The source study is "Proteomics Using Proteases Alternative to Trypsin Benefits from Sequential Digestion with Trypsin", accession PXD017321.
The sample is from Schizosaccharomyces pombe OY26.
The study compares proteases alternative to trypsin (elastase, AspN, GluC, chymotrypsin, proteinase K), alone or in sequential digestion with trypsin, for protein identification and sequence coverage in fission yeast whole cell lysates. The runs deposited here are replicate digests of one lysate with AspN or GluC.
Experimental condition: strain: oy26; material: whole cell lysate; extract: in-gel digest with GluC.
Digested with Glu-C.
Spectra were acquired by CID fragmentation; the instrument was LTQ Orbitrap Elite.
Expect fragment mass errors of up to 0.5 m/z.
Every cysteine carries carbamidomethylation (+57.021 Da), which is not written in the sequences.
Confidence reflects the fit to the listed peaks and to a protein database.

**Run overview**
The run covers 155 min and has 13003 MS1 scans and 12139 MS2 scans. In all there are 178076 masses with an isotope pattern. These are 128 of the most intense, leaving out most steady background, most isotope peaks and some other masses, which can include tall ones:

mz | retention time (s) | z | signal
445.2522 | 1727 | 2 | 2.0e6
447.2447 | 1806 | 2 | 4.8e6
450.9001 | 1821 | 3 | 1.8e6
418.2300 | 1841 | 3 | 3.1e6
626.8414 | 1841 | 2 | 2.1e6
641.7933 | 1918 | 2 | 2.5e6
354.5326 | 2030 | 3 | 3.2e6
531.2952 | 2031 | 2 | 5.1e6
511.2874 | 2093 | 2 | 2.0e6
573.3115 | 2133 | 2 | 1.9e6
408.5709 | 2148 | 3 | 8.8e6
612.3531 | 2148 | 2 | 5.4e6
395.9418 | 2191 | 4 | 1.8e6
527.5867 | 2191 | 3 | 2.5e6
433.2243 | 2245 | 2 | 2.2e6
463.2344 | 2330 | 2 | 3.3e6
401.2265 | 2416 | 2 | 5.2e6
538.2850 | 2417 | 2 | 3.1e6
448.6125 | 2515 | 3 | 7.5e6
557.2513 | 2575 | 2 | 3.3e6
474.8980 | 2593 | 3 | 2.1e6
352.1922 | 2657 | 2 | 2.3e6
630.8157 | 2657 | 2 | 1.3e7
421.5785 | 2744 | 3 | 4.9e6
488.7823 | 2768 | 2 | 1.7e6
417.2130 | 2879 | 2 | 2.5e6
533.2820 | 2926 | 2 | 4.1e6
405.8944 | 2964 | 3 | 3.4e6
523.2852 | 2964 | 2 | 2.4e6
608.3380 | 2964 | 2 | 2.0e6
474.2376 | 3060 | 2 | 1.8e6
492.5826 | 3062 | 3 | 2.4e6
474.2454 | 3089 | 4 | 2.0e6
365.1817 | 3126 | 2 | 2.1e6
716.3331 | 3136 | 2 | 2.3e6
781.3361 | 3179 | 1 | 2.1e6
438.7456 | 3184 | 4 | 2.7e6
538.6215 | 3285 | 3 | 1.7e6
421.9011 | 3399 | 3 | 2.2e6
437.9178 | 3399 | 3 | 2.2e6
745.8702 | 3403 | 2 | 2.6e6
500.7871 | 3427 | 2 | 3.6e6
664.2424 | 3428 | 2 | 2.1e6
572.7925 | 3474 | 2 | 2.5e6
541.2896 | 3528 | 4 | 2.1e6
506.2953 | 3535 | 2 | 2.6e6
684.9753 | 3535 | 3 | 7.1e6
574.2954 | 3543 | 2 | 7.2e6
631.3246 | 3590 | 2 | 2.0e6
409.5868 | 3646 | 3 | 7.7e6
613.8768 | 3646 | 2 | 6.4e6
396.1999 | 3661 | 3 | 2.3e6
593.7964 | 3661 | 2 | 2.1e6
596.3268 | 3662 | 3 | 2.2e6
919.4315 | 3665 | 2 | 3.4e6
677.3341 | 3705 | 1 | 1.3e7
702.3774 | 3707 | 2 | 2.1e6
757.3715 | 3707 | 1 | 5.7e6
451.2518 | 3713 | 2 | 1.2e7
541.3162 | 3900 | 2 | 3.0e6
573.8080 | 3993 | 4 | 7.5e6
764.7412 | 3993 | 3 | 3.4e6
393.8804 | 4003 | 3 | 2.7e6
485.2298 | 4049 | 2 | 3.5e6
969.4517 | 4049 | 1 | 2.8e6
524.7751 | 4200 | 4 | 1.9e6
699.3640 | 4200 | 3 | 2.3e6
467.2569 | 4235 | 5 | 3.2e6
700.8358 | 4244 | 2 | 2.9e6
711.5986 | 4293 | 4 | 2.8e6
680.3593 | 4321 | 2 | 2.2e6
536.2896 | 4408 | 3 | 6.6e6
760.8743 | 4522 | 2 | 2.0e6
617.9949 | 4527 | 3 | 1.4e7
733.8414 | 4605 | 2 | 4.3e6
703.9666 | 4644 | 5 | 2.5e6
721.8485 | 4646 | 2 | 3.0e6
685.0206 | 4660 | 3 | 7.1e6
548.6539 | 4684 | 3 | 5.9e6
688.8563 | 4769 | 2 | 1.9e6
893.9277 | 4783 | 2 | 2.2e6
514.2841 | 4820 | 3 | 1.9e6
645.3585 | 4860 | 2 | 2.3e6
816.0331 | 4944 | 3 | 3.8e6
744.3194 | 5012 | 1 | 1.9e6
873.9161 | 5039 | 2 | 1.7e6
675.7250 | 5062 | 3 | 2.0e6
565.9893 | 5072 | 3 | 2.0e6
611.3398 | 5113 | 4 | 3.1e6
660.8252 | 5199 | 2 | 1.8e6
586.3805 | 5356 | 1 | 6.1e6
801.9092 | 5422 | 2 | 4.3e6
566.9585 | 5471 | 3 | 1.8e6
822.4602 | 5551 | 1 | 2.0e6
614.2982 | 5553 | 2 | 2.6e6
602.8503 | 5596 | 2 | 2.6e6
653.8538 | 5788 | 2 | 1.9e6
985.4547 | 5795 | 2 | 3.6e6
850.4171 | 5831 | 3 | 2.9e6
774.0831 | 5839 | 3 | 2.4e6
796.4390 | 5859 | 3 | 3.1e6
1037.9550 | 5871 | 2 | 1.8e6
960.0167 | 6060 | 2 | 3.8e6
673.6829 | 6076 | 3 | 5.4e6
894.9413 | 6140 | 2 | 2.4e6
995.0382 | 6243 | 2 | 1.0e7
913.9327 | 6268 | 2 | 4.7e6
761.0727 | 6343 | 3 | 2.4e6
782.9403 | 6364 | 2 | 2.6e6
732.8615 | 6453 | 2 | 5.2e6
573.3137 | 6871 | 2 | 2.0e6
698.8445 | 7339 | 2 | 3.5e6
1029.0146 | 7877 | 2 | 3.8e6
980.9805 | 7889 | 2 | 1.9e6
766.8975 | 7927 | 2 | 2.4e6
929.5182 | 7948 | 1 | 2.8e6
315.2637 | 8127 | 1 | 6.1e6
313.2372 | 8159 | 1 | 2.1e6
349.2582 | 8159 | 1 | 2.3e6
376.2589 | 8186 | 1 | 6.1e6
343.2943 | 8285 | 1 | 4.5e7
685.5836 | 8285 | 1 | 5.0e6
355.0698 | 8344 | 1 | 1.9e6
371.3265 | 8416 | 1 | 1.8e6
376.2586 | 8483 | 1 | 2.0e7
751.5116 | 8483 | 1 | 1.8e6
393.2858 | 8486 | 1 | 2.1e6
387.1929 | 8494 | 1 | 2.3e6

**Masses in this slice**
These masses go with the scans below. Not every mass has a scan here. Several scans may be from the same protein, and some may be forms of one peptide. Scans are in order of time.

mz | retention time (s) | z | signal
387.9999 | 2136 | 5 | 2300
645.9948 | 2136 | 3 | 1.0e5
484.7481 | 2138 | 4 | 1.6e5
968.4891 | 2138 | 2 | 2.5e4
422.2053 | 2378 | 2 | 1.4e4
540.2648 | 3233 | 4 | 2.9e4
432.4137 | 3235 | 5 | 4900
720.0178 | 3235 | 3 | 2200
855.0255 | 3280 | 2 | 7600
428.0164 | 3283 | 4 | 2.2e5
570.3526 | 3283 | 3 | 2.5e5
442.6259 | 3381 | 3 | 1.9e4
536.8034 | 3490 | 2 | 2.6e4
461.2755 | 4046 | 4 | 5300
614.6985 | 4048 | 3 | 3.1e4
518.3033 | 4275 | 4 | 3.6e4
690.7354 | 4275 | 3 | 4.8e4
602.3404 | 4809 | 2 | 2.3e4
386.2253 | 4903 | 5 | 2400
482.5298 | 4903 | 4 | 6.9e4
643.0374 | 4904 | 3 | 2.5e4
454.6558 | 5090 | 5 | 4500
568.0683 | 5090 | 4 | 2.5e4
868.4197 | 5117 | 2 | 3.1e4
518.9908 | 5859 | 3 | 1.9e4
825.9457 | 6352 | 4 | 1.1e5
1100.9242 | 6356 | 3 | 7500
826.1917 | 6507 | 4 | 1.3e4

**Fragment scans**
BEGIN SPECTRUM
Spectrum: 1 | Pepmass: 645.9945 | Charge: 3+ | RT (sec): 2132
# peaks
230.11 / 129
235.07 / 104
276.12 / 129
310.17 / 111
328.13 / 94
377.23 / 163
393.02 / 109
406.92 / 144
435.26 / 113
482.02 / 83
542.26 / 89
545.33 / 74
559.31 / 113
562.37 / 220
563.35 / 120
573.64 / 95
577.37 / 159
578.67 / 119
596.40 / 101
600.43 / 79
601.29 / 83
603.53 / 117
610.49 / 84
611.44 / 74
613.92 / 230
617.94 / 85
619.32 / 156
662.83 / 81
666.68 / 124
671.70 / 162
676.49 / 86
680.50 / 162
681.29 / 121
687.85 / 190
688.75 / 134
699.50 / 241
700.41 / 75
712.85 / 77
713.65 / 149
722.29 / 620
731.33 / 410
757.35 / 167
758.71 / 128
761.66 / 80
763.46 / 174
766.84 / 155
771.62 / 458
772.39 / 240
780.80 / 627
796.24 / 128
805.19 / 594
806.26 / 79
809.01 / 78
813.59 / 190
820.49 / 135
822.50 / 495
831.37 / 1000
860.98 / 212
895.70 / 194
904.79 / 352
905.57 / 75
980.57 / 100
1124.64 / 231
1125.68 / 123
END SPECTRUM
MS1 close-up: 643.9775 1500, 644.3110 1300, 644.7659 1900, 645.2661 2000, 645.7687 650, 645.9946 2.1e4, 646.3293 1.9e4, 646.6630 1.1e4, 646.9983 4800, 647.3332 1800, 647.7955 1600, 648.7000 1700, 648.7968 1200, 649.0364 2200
Leading candidate: KAQPHHLGSCGSVTVTKE (confidence 0.99)
From: Heat shock protein 60, mitochondrial (hsp60, Q09864)
Annotated peaks: y2 at 276.12 | y3 at 377.23 | b7²⁺ at 406.92 | b8²⁺ at 435.26 | b5-NH3 at 545.33 | b5 at 562.37 | y5 at 577.37 | y12-H2O²⁺ at 610.49 | y12²⁺ at 619.32 | y6 at 676.49 | b13²⁺ at 680.50 | y13²⁺ at 687.85 | b6 at 699.50 | b6 iso1 at 700.41 | b14²⁺ at 731.33 | y7 at 763.46 | b15-H2O²⁺ at 771.62 | b15²⁺ at 780.80 | y15²⁺ at 805.19 | y8 at 820.49 | b16²⁺ at 831.37 | y17²⁺ at 904.79 | y9 at 980.57 | y11 at 1124.64 | y11 iso1 at 1125.68

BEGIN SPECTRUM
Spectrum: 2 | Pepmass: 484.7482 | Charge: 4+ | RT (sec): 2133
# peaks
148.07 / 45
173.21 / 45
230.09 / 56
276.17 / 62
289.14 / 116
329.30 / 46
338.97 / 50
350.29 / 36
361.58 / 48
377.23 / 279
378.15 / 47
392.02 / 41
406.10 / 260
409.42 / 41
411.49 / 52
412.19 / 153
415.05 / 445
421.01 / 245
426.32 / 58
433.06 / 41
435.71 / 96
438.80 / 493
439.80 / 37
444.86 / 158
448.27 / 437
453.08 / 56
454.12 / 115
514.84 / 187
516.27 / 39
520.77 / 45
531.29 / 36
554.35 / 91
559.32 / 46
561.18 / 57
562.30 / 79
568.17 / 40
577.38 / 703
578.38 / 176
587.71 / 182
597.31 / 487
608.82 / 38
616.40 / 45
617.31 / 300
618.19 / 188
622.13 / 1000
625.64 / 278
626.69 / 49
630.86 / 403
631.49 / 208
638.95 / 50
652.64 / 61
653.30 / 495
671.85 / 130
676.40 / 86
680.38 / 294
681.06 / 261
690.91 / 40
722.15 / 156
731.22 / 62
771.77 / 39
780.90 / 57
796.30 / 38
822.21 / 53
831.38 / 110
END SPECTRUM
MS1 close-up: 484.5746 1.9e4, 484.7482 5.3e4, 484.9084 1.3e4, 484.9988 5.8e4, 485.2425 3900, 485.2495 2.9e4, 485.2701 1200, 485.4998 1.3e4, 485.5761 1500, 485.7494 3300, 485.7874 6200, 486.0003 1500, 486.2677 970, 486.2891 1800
Same neutral mass as scan 1, in a different charge state and at about the same time. Recurring here: that scan's b5, b8²⁺, b13²⁺, b16²⁺, y2, y3, y5 and y6.
Leading candidate: KAQPHHLGSCGSVTVTKE (confidence 0.99)
From: Heat shock protein 60, mitochondrial (hsp60, Q09864)
Annotated peaks: y1 at 148.07 | y2 at 276.17 | y5²⁺ at 289.14 | y3 at 377.23 | y3 iso1 at 378.15 | b12³⁺ at 421.01 | b8²⁺ at 435.71 | b13³⁺ at 454.12 | b5 at 562.30 | y5 at 577.38 | y5 iso1 at 578.38 | b11²⁺ at 587.71 | b17³⁺ at 597.31 | b12²⁺ at 630.86 | y6 at 676.40 | b13²⁺ at 680.38 | b16²⁺ at 831.38

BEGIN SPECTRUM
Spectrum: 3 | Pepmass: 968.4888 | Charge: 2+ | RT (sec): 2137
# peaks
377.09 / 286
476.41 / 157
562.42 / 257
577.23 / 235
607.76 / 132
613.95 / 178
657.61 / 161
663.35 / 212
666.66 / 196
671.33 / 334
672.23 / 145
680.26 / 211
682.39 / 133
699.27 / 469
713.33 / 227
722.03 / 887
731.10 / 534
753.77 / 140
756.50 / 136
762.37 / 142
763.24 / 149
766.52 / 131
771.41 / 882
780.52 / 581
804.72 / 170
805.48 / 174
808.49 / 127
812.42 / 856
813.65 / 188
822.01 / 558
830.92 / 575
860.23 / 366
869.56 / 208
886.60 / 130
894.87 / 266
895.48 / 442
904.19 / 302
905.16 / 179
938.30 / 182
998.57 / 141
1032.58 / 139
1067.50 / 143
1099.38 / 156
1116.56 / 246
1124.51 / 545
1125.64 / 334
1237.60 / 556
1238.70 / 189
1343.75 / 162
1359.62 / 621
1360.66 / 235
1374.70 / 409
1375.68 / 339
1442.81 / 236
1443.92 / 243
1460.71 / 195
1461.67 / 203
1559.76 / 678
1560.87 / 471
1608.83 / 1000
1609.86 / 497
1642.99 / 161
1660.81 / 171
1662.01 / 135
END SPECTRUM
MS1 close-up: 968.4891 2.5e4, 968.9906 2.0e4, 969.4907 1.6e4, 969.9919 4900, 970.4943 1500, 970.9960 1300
The same neutral mass as scan 2, in a different charge state and at about the same time. Recurring here: that scan's b5, b16²⁺, y3 and y5.
Leading candidate: KAQPHHLGSCGSVTVTKE (confidence 0.99)
From: Heat shock protein 60, mitochondrial (hsp60, Q09864)
Annotated peaks: y3 at 377.09 | y4 at 476.41 | b5 at 562.42 | y5 at 577.23 | b6-NH3 at 682.39 | b6 at 699.27 | b14²⁺ at 731.10 | y14²⁺ at 756.50 | b15²⁺ at 780.52 | b7 at 812.42 | b16²⁺ at 830.92 | b8 at 869.56 | y10 at 1067.50 | b10 at 1116.56 | y11 at 1124.51 | y11 iso1 at 1125.64 | y12 at 1237.60 | y12 iso1 at 1238.70 | b13 at 1359.62 | b13 iso1 at 1360.66 | y13 at 1374.70 | y13 iso1 at 1375.68 | b14 at 1460.71 | b14 iso1 at 1461.67 | b15 at 1559.76 | b15 iso1 at 1560.87 | y15 at 1608.83 | y15 iso1 at 1609.86 | b16 at 1660.81

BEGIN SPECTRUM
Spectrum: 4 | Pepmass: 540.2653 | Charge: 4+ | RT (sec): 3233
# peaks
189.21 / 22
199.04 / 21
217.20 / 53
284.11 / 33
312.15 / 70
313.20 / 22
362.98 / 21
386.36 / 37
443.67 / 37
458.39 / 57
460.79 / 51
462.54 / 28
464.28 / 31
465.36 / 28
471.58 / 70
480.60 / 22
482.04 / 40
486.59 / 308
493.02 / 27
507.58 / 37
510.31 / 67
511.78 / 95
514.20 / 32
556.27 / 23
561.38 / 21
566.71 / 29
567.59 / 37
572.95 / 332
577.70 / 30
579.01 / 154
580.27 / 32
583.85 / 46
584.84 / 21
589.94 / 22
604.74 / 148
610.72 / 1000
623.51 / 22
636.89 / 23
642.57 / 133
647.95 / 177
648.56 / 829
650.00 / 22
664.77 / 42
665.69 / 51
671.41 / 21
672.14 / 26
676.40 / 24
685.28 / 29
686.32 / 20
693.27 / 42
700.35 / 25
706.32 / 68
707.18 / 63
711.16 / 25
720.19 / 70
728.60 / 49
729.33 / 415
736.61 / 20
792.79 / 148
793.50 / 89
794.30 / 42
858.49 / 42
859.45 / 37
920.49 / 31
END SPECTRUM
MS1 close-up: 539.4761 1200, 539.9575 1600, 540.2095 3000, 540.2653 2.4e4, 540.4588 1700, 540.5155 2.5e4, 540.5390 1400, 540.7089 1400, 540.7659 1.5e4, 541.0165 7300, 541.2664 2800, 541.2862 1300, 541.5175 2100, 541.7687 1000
Leading candidate: DTIIMKGAGDHVKVNDRCE (confidence 0.99)
From: Heat shock protein 60, mitochondrial (hsp60, Q09864)
Annotated peaks: a2 at 189.21 | b2 at 217.20 | y3 at 464.28 | y13³⁺ at 486.59 | y15³⁺ at 572.95 | y9²⁺ at 579.01 | y16-H2O³⁺ or y16-NH3³⁺ at 604.74 | y16³⁺ at 610.72 | y5 at 693.27 | y13²⁺ at 729.33 | y14²⁺ at 792.79 | y15²⁺ at 858.49 | y7 at 920.49

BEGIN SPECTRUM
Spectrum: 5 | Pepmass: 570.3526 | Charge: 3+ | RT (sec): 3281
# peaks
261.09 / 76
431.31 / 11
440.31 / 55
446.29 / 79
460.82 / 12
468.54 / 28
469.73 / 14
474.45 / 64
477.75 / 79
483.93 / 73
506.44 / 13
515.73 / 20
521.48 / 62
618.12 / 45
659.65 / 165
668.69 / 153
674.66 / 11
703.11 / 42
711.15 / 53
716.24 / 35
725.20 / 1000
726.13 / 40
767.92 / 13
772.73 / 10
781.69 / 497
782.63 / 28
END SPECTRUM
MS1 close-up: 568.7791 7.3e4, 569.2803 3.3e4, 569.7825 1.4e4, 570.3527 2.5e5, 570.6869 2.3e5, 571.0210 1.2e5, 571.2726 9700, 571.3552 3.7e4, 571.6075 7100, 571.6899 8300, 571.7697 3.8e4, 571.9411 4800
Leading candidate: IVRKAITRPAQTILE (confidence 0.99)
From: Heat shock protein 60, mitochondrial (hsp60, Q09864)
Annotated peaks: y2 at 261.09 | b11²⁺ at 618.12 | b12-H2O²⁺ at 659.65 | b12²⁺ at 668.69 | b13²⁺ at 725.20 | b14²⁺ at 781.69

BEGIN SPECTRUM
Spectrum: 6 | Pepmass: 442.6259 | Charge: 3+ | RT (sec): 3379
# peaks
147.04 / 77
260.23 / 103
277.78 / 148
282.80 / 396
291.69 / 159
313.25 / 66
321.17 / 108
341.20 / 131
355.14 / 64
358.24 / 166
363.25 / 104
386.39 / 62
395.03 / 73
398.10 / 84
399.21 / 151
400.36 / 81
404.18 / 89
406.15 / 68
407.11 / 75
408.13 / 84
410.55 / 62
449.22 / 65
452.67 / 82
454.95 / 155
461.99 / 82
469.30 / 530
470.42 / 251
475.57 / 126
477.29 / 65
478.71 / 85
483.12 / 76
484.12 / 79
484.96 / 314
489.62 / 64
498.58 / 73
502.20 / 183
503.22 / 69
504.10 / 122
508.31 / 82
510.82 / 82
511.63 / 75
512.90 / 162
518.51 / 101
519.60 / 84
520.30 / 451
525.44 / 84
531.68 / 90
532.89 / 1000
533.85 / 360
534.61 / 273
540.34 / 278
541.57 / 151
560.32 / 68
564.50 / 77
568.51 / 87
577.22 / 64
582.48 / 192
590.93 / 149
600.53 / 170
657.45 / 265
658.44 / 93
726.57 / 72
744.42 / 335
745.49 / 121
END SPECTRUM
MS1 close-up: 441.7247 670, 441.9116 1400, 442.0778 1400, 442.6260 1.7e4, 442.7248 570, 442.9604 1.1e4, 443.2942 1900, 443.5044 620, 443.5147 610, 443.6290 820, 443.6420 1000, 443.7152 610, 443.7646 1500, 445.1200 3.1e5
Leading candidate: RLAKLSGGIAVIK (confidence 0.99)
From: Heat shock protein 60, mitochondrial (hsp60, Q09864)
Annotated peaks: y1 at 147.04 | y2 at 260.23 | a3 at 313.25 | b3 at 341.20 | b4 at 469.30 | b5 at 582.48 | y6 at 600.53 | y7 at 657.45 | y7 iso1 at 658.44 | y8 at 744.42 | y8 iso1 at 745.49

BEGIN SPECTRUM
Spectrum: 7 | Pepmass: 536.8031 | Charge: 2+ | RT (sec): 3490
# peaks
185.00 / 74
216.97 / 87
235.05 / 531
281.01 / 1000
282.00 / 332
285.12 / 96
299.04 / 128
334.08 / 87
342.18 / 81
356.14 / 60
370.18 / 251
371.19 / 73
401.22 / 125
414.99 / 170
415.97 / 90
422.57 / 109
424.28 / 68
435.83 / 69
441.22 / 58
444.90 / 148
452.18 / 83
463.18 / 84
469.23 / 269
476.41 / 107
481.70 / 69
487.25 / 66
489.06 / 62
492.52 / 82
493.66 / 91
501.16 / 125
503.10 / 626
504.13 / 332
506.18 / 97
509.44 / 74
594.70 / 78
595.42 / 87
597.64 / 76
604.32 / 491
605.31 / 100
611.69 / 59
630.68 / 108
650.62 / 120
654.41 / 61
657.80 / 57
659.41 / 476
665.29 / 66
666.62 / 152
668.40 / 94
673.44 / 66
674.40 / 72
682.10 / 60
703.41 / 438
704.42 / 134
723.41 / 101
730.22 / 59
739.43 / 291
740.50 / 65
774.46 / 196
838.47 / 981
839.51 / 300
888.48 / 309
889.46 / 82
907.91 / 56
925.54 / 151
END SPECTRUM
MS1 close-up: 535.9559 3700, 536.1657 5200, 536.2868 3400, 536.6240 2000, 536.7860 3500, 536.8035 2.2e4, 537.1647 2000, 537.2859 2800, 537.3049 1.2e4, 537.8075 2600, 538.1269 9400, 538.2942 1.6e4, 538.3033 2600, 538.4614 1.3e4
Leading candidate: ALNAVKAAVSE (confidence 0.99)
From: Heat shock protein 60, mitochondrial (hsp60, Q09864)
Annotated peaks: b2 at 185.00 | y2 at 235.05 | y3 at 334.08 | a4 at 342.18 | b4 at 370.18 | b4 iso1 at 371.19 | a5 at 441.22 | y9²⁺ at 444.90 | b5-NH3 at 452.18 | b5 at 469.23 | y6 at 604.32 | y6 iso1 at 605.31 | b7 at 668.40 | y7 at 703.41 | y7 iso1 at 704.42 | b8 at 739.43 | b8 iso1 at 740.50 | y8 at 774.46 | b9 at 838.47 | b9 iso1 at 839.51 | y9 at 888.48 | y9 iso1 at 889.46 | b10 at 925.54

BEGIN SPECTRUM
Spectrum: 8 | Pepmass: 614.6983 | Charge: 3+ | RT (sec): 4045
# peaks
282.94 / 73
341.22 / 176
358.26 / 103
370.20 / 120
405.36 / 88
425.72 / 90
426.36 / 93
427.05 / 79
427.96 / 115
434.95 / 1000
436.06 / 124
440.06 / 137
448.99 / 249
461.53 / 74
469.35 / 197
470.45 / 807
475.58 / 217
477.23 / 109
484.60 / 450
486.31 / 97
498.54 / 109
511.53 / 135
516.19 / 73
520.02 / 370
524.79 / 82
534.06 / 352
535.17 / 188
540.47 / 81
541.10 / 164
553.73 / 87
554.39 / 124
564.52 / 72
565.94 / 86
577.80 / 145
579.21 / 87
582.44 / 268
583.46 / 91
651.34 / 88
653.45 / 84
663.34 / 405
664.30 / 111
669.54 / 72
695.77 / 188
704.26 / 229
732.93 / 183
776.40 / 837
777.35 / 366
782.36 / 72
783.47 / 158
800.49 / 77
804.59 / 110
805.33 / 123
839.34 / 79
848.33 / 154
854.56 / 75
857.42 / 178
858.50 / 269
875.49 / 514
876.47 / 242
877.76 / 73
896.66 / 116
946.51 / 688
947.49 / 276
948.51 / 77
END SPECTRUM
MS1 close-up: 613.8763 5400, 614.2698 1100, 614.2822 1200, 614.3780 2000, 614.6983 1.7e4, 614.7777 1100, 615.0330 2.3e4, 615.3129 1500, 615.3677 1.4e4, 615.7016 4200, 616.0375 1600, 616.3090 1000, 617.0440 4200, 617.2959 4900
Relative to scan 6, this peptide measures about 516.22 Da heavier. The peaks in common include scan 6's b3, b4 and b5. Shifted by that mass: that scan's y1 to 663.34 (y7 here), y2 to 776.40 (y8 here).
Leading candidate: RLAKLSGGIAVIKVGGSSE (confidence 0.99)
From: Heat shock protein 60, mitochondrial (hsp60, Q09864)
Annotated peaks: b3 at 341.22 | b9²⁺ at 448.99 | b4 at 469.35 | b10²⁺ at 484.60 | b11²⁺ at 534.06 | a5 at 554.39 | b5-H2O at 564.52 | b5 at 582.44 | b5 iso1 at 583.46 | y7 at 663.34 | y7 iso1 at 664.30 | b6 at 669.54 | b14²⁺ at 704.26 | b15²⁺ at 732.93 | y8 at 776.40 | y8 iso1 at 777.35 | b8 at 783.47 | b17²⁺ at 804.59 | b18²⁺ at 848.33 | y9 at 875.49 | y9 iso1 at 876.47 | y10 at 946.51 | y10 iso1 at 947.49

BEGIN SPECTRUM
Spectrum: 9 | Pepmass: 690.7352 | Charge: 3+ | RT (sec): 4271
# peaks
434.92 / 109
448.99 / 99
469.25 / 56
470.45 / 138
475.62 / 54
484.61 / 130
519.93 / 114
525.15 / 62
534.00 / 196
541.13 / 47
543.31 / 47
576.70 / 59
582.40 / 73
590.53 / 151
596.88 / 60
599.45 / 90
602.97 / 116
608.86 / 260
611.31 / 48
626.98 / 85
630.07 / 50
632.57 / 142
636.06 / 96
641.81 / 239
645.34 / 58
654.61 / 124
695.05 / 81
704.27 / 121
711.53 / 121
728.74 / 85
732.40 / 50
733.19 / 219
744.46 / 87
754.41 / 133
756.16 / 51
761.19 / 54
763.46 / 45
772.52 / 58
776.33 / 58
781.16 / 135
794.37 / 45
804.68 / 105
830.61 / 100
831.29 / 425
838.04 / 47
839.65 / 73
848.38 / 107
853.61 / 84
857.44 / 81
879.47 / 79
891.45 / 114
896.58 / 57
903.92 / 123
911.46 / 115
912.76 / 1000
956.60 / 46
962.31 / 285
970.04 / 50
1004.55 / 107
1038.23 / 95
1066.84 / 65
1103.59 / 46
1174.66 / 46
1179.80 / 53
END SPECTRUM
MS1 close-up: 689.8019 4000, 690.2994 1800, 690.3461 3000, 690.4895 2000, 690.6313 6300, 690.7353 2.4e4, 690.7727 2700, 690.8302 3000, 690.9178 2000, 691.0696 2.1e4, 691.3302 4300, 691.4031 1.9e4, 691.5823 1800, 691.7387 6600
Relative to scan 8, this peptide measures about 228.11 Da heavier. The peaks in common include that scan's b4, b5, b9²⁺, b10²⁺, b11²⁺, b14²⁺, b17²⁺ and b18²⁺. Moved by the same mass: that scan's y7 to 891.45 (y9 here), y8 to 1004.55 (y10 here), y9 to 1103.59 (y11 here), y10 to 1174.66 (y12 here).
Leading candidate: RLAKLSGGIAVIKVGGSSEVE (confidence 0.99)
From: Heat shock protein 60, mitochondrial (hsp60, Q09864)
Annotated peaks: b9²⁺ at 448.99 | b4 at 469.25 | b10²⁺ at 484.61 | b11²⁺ at 534.00 | b5 at 582.40 | b12²⁺ at 590.53 | b19³⁺ at 608.86 | b13²⁺ at 654.61 | b14-H2O²⁺ at 695.05 | b14²⁺ at 704.27 | b15²⁺ at 732.40 | b16²⁺ at 761.19 | y8 at 763.46 | b17²⁺ at 804.68 | b18²⁺ at 848.38 | b9-NH3 at 879.47 | y9 at 891.45 | b9 at 896.58 | b19²⁺ at 912.76 | b20²⁺ at 962.31 | y10 at 1004.55 | b11 at 1066.84 | y11 at 1103.59 | y12 at 1174.66 | b12 at 1179.80

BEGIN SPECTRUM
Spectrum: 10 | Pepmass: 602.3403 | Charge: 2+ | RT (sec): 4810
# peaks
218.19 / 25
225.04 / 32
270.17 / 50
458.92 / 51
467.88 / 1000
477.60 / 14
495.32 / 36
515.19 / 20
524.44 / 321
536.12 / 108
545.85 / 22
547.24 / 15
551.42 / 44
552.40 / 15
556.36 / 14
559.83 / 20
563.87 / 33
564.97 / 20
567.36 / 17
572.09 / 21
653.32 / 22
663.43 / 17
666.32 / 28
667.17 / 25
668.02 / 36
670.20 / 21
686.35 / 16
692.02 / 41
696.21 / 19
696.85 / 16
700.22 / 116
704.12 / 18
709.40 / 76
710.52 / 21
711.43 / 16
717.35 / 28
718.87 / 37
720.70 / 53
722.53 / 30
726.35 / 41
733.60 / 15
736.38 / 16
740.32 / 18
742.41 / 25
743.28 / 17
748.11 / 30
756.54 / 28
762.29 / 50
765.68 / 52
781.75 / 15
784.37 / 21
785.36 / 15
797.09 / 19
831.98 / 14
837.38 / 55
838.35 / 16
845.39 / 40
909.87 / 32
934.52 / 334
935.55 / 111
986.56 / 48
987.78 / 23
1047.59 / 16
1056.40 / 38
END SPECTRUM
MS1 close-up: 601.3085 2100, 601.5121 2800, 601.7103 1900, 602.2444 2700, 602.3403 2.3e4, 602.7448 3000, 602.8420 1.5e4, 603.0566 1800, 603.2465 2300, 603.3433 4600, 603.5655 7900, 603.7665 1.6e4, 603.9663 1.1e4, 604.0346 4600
Leading candidate: GVLPGAGTSFVKA (confidence 0.99)
From: Heat shock protein 60, mitochondrial (hsp60, Q09864)
Annotated peaks: y2 at 218.19 | b3 at 270.17 | y10²⁺ at 467.88 | b6 at 495.32 | y11²⁺ at 524.44 | y5 at 551.42 | b8 at 653.32 | y7 at 709.40 | y7 iso1 at 710.52 | b9-H2O at 722.53 | y9 at 837.38 | y9 iso1 at 838.35 | y10 at 934.52 | y10 iso1 at 935.55 | b11 at 986.56

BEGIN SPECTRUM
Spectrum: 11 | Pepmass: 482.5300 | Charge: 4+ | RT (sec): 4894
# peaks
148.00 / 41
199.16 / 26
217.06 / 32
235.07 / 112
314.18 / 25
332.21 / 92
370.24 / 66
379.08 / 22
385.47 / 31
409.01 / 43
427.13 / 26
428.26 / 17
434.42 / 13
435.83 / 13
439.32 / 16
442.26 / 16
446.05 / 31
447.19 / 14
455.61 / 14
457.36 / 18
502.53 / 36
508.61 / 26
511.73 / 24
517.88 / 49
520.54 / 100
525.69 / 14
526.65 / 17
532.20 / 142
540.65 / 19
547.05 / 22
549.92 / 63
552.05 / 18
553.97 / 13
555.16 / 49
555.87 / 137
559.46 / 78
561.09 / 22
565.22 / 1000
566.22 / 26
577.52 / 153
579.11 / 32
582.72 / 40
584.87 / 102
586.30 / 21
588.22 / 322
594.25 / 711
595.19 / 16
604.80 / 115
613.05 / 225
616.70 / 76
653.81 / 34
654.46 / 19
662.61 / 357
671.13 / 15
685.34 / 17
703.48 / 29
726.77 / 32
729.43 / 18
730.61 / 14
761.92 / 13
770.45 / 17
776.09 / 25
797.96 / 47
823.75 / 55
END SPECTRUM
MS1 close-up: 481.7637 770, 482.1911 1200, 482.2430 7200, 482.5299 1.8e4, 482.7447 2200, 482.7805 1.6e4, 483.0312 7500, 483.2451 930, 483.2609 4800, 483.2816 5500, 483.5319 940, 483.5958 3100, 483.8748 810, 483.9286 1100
Leading candidate: KKDRIVDALNAVKAAVSE (confidence 0.99)
From: Heat shock protein 60, mitochondrial (hsp60, Q09864)
Annotated peaks: y1 at 148.00 | y2-H2O at 217.06 | y2 at 235.07 | b9²⁺ at 520.54 | b15³⁺ at 532.20 | b16³⁺ at 565.22 | b10²⁺ at 577.52 | y6-H2O at 586.30 | y12²⁺ or b17³⁺ at 594.25 | b11²⁺ at 613.05 | b12²⁺ at 662.61 | y7 at 703.48

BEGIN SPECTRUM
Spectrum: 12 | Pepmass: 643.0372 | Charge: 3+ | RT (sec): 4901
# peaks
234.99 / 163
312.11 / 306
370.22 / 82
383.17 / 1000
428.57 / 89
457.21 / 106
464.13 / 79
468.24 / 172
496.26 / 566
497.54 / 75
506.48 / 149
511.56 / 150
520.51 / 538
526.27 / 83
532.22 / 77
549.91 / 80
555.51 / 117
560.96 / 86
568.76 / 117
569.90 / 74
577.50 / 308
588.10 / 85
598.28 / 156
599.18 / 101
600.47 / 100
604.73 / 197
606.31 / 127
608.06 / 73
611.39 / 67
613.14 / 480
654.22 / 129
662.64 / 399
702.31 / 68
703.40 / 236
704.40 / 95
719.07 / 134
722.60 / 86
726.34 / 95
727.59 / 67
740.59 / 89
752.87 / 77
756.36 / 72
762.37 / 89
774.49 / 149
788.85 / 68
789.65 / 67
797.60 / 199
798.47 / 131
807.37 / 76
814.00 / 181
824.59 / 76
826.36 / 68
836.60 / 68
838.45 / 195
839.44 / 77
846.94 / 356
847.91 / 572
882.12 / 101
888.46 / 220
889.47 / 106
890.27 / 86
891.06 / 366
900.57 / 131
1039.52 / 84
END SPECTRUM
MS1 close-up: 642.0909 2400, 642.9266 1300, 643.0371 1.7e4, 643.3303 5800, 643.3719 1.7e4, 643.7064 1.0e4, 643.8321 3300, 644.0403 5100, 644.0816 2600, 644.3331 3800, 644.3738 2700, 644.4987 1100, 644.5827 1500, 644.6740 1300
Same neutral mass as scan 11, in a different charge state and at about the same time. Shared peaks include scan 11's b9²⁺, b10²⁺, b11²⁺, b12²⁺, b15³⁺, y2 and y7.
Leading candidate: KKDRIVDALNAVKAAVSE (confidence 0.99)
From: Heat shock protein 60, mitochondrial (hsp60, Q09864)
Annotated peaks: y2 at 234.99 | b7²⁺ at 428.57 | b9²⁺ at 520.51 | b15³⁺ at 532.22 | b10²⁺ at 577.50 | y17³⁺ at 600.47 | b11²⁺ at 613.14 | b12²⁺ at 662.64 | y7 at 703.40 | y7 iso1 at 704.40 | b13²⁺ at 726.34 | b6 at 740.59 | b14-H2O²⁺ at 752.87 | y8-H2O at 756.36 | b14²⁺ at 762.37 | y8 at 774.49 | b15²⁺ at 797.60 | b16²⁺ at 846.94 | y9 at 888.46 | y9 iso1 at 889.47 | b9 at 1039.52

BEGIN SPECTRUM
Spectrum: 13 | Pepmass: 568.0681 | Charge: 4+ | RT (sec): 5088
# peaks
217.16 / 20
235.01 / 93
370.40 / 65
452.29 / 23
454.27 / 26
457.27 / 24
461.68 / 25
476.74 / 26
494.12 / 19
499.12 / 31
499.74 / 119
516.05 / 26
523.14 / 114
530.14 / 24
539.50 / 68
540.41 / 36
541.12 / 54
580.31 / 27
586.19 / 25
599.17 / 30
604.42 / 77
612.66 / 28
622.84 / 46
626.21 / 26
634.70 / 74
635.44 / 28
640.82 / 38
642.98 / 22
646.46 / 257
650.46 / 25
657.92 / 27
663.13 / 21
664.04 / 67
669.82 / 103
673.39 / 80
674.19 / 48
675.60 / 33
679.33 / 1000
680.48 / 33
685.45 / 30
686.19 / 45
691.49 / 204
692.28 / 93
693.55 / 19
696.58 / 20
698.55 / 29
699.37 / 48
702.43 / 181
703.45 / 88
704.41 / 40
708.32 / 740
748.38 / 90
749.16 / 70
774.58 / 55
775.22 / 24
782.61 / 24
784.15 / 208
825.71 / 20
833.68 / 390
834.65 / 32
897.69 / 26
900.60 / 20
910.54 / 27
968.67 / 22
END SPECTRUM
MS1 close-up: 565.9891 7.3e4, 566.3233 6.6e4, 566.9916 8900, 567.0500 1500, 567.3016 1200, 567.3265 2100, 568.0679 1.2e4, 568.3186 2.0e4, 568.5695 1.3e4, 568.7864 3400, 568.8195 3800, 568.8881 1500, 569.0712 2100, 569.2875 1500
Compared with scan 11, this peptide measures about 342.15 Da heavier. Shared peaks include that scan's y2. Moved by the same mass, divided by the ion's charge: scan 11's b10²⁺ to 748.38 (b13²⁺ here), b11²⁺ to 784.15 (b14²⁺ here), b12²⁺ to 833.68 (b15²⁺ here), b15³⁺ to 646.46 (b18³⁺ here), b16³⁺ to 679.33 (b19³⁺ here).
Leading candidate: VNEKKDRIVDALNAVKAAVSE (confidence 0.99)
From: Heat shock protein 60, mitochondrial (hsp60, Q09864)
Annotated peaks: y2 at 235.01 | b4-NH3 at 454.27 | b13³⁺ at 499.74 | b14³⁺ at 523.14 | y6 at 604.42 | b18³⁺ at 646.46 | b19³⁺ at 679.33 | y7-H2O at 685.45 | b12²⁺ or y14-H2O²⁺ at 691.49 | b20³⁺ at 708.32 | b13²⁺ at 748.38 | y8 at 774.58 | b14²⁺ at 784.15 | b15²⁺ at 833.68 | b16²⁺ at 897.69 | b18²⁺ at 968.67

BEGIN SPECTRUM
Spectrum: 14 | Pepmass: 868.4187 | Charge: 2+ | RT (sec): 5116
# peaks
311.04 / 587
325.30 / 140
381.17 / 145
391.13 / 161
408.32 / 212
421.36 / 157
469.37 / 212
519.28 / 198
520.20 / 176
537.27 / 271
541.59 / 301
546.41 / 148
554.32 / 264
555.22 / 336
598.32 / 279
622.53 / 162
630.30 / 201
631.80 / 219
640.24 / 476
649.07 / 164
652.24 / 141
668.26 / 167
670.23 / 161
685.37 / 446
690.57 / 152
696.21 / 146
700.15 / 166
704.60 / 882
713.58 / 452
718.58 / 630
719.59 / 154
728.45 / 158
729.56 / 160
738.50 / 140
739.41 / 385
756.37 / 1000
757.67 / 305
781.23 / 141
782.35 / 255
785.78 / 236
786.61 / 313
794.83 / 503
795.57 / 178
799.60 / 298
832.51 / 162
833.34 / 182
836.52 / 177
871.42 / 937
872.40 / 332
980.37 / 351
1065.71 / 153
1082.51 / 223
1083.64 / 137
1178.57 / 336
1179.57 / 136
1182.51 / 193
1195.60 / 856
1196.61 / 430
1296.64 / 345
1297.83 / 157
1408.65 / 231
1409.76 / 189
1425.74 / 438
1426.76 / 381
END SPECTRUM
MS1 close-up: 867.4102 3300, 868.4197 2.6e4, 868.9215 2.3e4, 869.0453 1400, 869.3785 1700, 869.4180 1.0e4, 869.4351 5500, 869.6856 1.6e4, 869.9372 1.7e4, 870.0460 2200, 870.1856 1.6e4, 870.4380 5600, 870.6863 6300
Leading candidate: QIRGVMADPNLTEYE (confidence 0.99)
From: Heat shock protein 60, mitochondrial (hsp60, Q09864)
Annotated peaks: y2 at 311.04 | b3-NH3 at 381.17 | b5-NH3 at 537.27 | b5 at 554.32 | b11²⁺ at 598.32 | b6-NH3 at 668.26 | b6 at 685.37 | b13²⁺ at 713.58 | b7 at 756.37 | b14²⁺ at 794.83 | b8 at 871.42 | b8 iso1 at 872.40 | y8 at 980.37 | b10 at 1082.51 | b10 iso1 at 1083.64 | b11-NH3 at 1178.57 | b11-NH3 iso1 at 1179.57 | y10 at 1182.51 | b11 at 1195.60 | b11 iso1 at 1196.61 | b12 at 1296.64 | b12 iso1 at 1297.83 | b13-NH3 at 1408.65 | b13-NH3 iso1 at 1409.76 | b13 at 1425.74 | b13 iso1 at 1426.76

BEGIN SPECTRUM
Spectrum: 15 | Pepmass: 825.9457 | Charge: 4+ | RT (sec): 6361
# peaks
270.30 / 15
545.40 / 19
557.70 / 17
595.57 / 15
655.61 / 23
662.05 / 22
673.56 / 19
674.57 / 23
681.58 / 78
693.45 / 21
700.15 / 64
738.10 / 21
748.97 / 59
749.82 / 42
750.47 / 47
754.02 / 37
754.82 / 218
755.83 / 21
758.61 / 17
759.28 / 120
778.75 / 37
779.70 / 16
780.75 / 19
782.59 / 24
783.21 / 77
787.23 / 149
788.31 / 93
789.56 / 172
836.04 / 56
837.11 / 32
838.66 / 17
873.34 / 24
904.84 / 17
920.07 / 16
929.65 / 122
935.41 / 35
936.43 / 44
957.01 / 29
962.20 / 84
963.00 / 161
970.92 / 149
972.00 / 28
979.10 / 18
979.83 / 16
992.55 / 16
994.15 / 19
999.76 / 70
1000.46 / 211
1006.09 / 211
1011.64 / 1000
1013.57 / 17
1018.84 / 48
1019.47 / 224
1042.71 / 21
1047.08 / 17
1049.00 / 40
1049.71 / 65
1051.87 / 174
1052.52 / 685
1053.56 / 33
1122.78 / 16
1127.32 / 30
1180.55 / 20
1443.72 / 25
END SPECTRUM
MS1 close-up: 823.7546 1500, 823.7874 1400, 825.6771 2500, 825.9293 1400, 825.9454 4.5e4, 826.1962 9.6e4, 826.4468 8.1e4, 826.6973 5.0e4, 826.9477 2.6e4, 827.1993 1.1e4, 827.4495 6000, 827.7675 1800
Leading candidate: GVLPGAGTSFVKASLRLGDIPTNNFDQKLGVE (confidence 0.99)
From: Heat shock protein 60, mitochondrial (hsp60, Q09864)
Annotated peaks: y12²⁺ at 681.58 | b15²⁺ at 693.45 | y13²⁺ at 738.10 | b24³⁺ at 789.56 | y8 at 935.41 | y26³⁺ at 936.43 | b20²⁺ at 970.92 | y18-H2O²⁺ at 1006.09 | y29³⁺ at 1011.64 | b21²⁺ at 1019.47 | y30³⁺ at 1049.00 | b31³⁺ at 1051.87

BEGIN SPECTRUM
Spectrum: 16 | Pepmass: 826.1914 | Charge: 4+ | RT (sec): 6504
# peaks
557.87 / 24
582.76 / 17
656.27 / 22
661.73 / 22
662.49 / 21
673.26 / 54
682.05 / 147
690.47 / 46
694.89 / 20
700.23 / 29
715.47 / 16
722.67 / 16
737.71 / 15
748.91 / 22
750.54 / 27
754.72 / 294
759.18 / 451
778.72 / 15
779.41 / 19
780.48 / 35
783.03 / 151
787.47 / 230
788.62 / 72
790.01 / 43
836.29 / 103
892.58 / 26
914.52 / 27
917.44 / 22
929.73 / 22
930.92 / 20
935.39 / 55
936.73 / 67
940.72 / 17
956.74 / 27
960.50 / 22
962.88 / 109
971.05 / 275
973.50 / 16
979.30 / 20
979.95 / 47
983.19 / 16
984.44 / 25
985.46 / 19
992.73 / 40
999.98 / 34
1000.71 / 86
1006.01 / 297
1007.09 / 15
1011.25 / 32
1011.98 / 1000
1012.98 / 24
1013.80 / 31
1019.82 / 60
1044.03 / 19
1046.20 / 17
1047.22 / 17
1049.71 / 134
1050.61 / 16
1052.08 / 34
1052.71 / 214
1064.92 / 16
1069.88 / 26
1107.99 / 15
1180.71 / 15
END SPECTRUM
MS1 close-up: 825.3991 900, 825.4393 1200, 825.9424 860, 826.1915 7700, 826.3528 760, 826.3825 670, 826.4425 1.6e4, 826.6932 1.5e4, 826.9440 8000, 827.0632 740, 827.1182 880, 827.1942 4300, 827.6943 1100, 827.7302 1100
Leading candidate: GVLPGAGTSFVKASLRLGDIPTNN[+0.9840]FDQKLGVE (confidence 0.45); GVLPGAGTSFVKASLRLGDIPTN[+0.9840]NFDQKLGVE (confidence 0.15)
From: Heat shock protein 60, mitochondrial (hsp60, Q09864), if the peptide is right
Annotated peaks (first sequence): y6-NH3 at 656.27 | y6 at 673.26 | y12²⁺ at 682.05 | y8 at 935.39 | b28³⁺ at 962.88 | b20²⁺ at 971.05 | y29³⁺ at 1011.98

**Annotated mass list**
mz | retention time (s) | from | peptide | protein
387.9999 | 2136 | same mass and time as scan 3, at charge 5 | KAQPHHLGSCGSVTVTKE | hsp60
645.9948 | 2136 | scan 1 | KAQPHHLGSCGSVTVTKE | hsp60
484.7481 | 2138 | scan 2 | KAQPHHLGSCGSVTVTKE | hsp60
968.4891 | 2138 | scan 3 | KAQPHHLGSCGSVTVTKE | hsp60
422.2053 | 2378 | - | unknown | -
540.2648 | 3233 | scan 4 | DTIIMKGAGDHVKVNDRCE | hsp60
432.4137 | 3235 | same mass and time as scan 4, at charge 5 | DTIIMKGAGDHVKVNDRCE | hsp60
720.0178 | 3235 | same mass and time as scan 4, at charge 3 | DTIIMKGAGDHVKVNDRCE | hsp60
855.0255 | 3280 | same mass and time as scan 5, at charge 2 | IVRKAITRPAQTILE | hsp60
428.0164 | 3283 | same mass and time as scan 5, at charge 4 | IVRKAITRPAQTILE | hsp60
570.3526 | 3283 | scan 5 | IVRKAITRPAQTILE | hsp60
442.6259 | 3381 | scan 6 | RLAKLSGGIAVIK | hsp60
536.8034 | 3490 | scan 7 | ALNAVKAAVSE | hsp60
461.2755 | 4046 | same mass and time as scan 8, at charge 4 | RLAKLSGGIAVIKVGGSSE | hsp60
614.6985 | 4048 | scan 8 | RLAKLSGGIAVIKVGGSSE | hsp60
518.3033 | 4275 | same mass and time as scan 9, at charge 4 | RLAKLSGGIAVIKVGGSSEVE | hsp60
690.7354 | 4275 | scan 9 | RLAKLSGGIAVIKVGGSSEVE | hsp60
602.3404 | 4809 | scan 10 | GVLPGAGTSFVKA | hsp60
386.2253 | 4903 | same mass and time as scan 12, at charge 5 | KKDRIVDALNAVKAAVSE | hsp60
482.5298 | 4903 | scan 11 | KKDRIVDALNAVKAAVSE | hsp60
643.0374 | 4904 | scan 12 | KKDRIVDALNAVKAAVSE | hsp60
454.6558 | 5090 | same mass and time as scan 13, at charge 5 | VNEKKDRIVDALNAVKAAVSE | hsp60
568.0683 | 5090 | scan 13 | VNEKKDRIVDALNAVKAAVSE | hsp60
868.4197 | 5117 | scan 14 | QIRGVMADPNLTEYE | hsp60
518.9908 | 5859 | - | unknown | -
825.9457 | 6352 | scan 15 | GVLPGAGTSFVKASLRLGDIPTNNFDQKLGVE | hsp60
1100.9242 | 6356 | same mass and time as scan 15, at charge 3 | GVLPGAGTSFVKASLRLGDIPTNNFDQKLGVE | hsp60
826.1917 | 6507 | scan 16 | GVLPGAGTSFVKASLRLGDIPTNN[+0.9840]FDQKLGVE (only a guess) | hsp60, if the peptide is right

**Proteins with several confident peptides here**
- Scans 1, 2, 3, 4, 5, 6, 7, 8, 9, 10, 11, 12, 13, 14 and 15: 12 peptides of Heat shock protein 60, mitochondrial (hsp60, Q09864). These scans cover residues 342-393 and 400-488 of its 582 residues. Scan 16 may belong here too.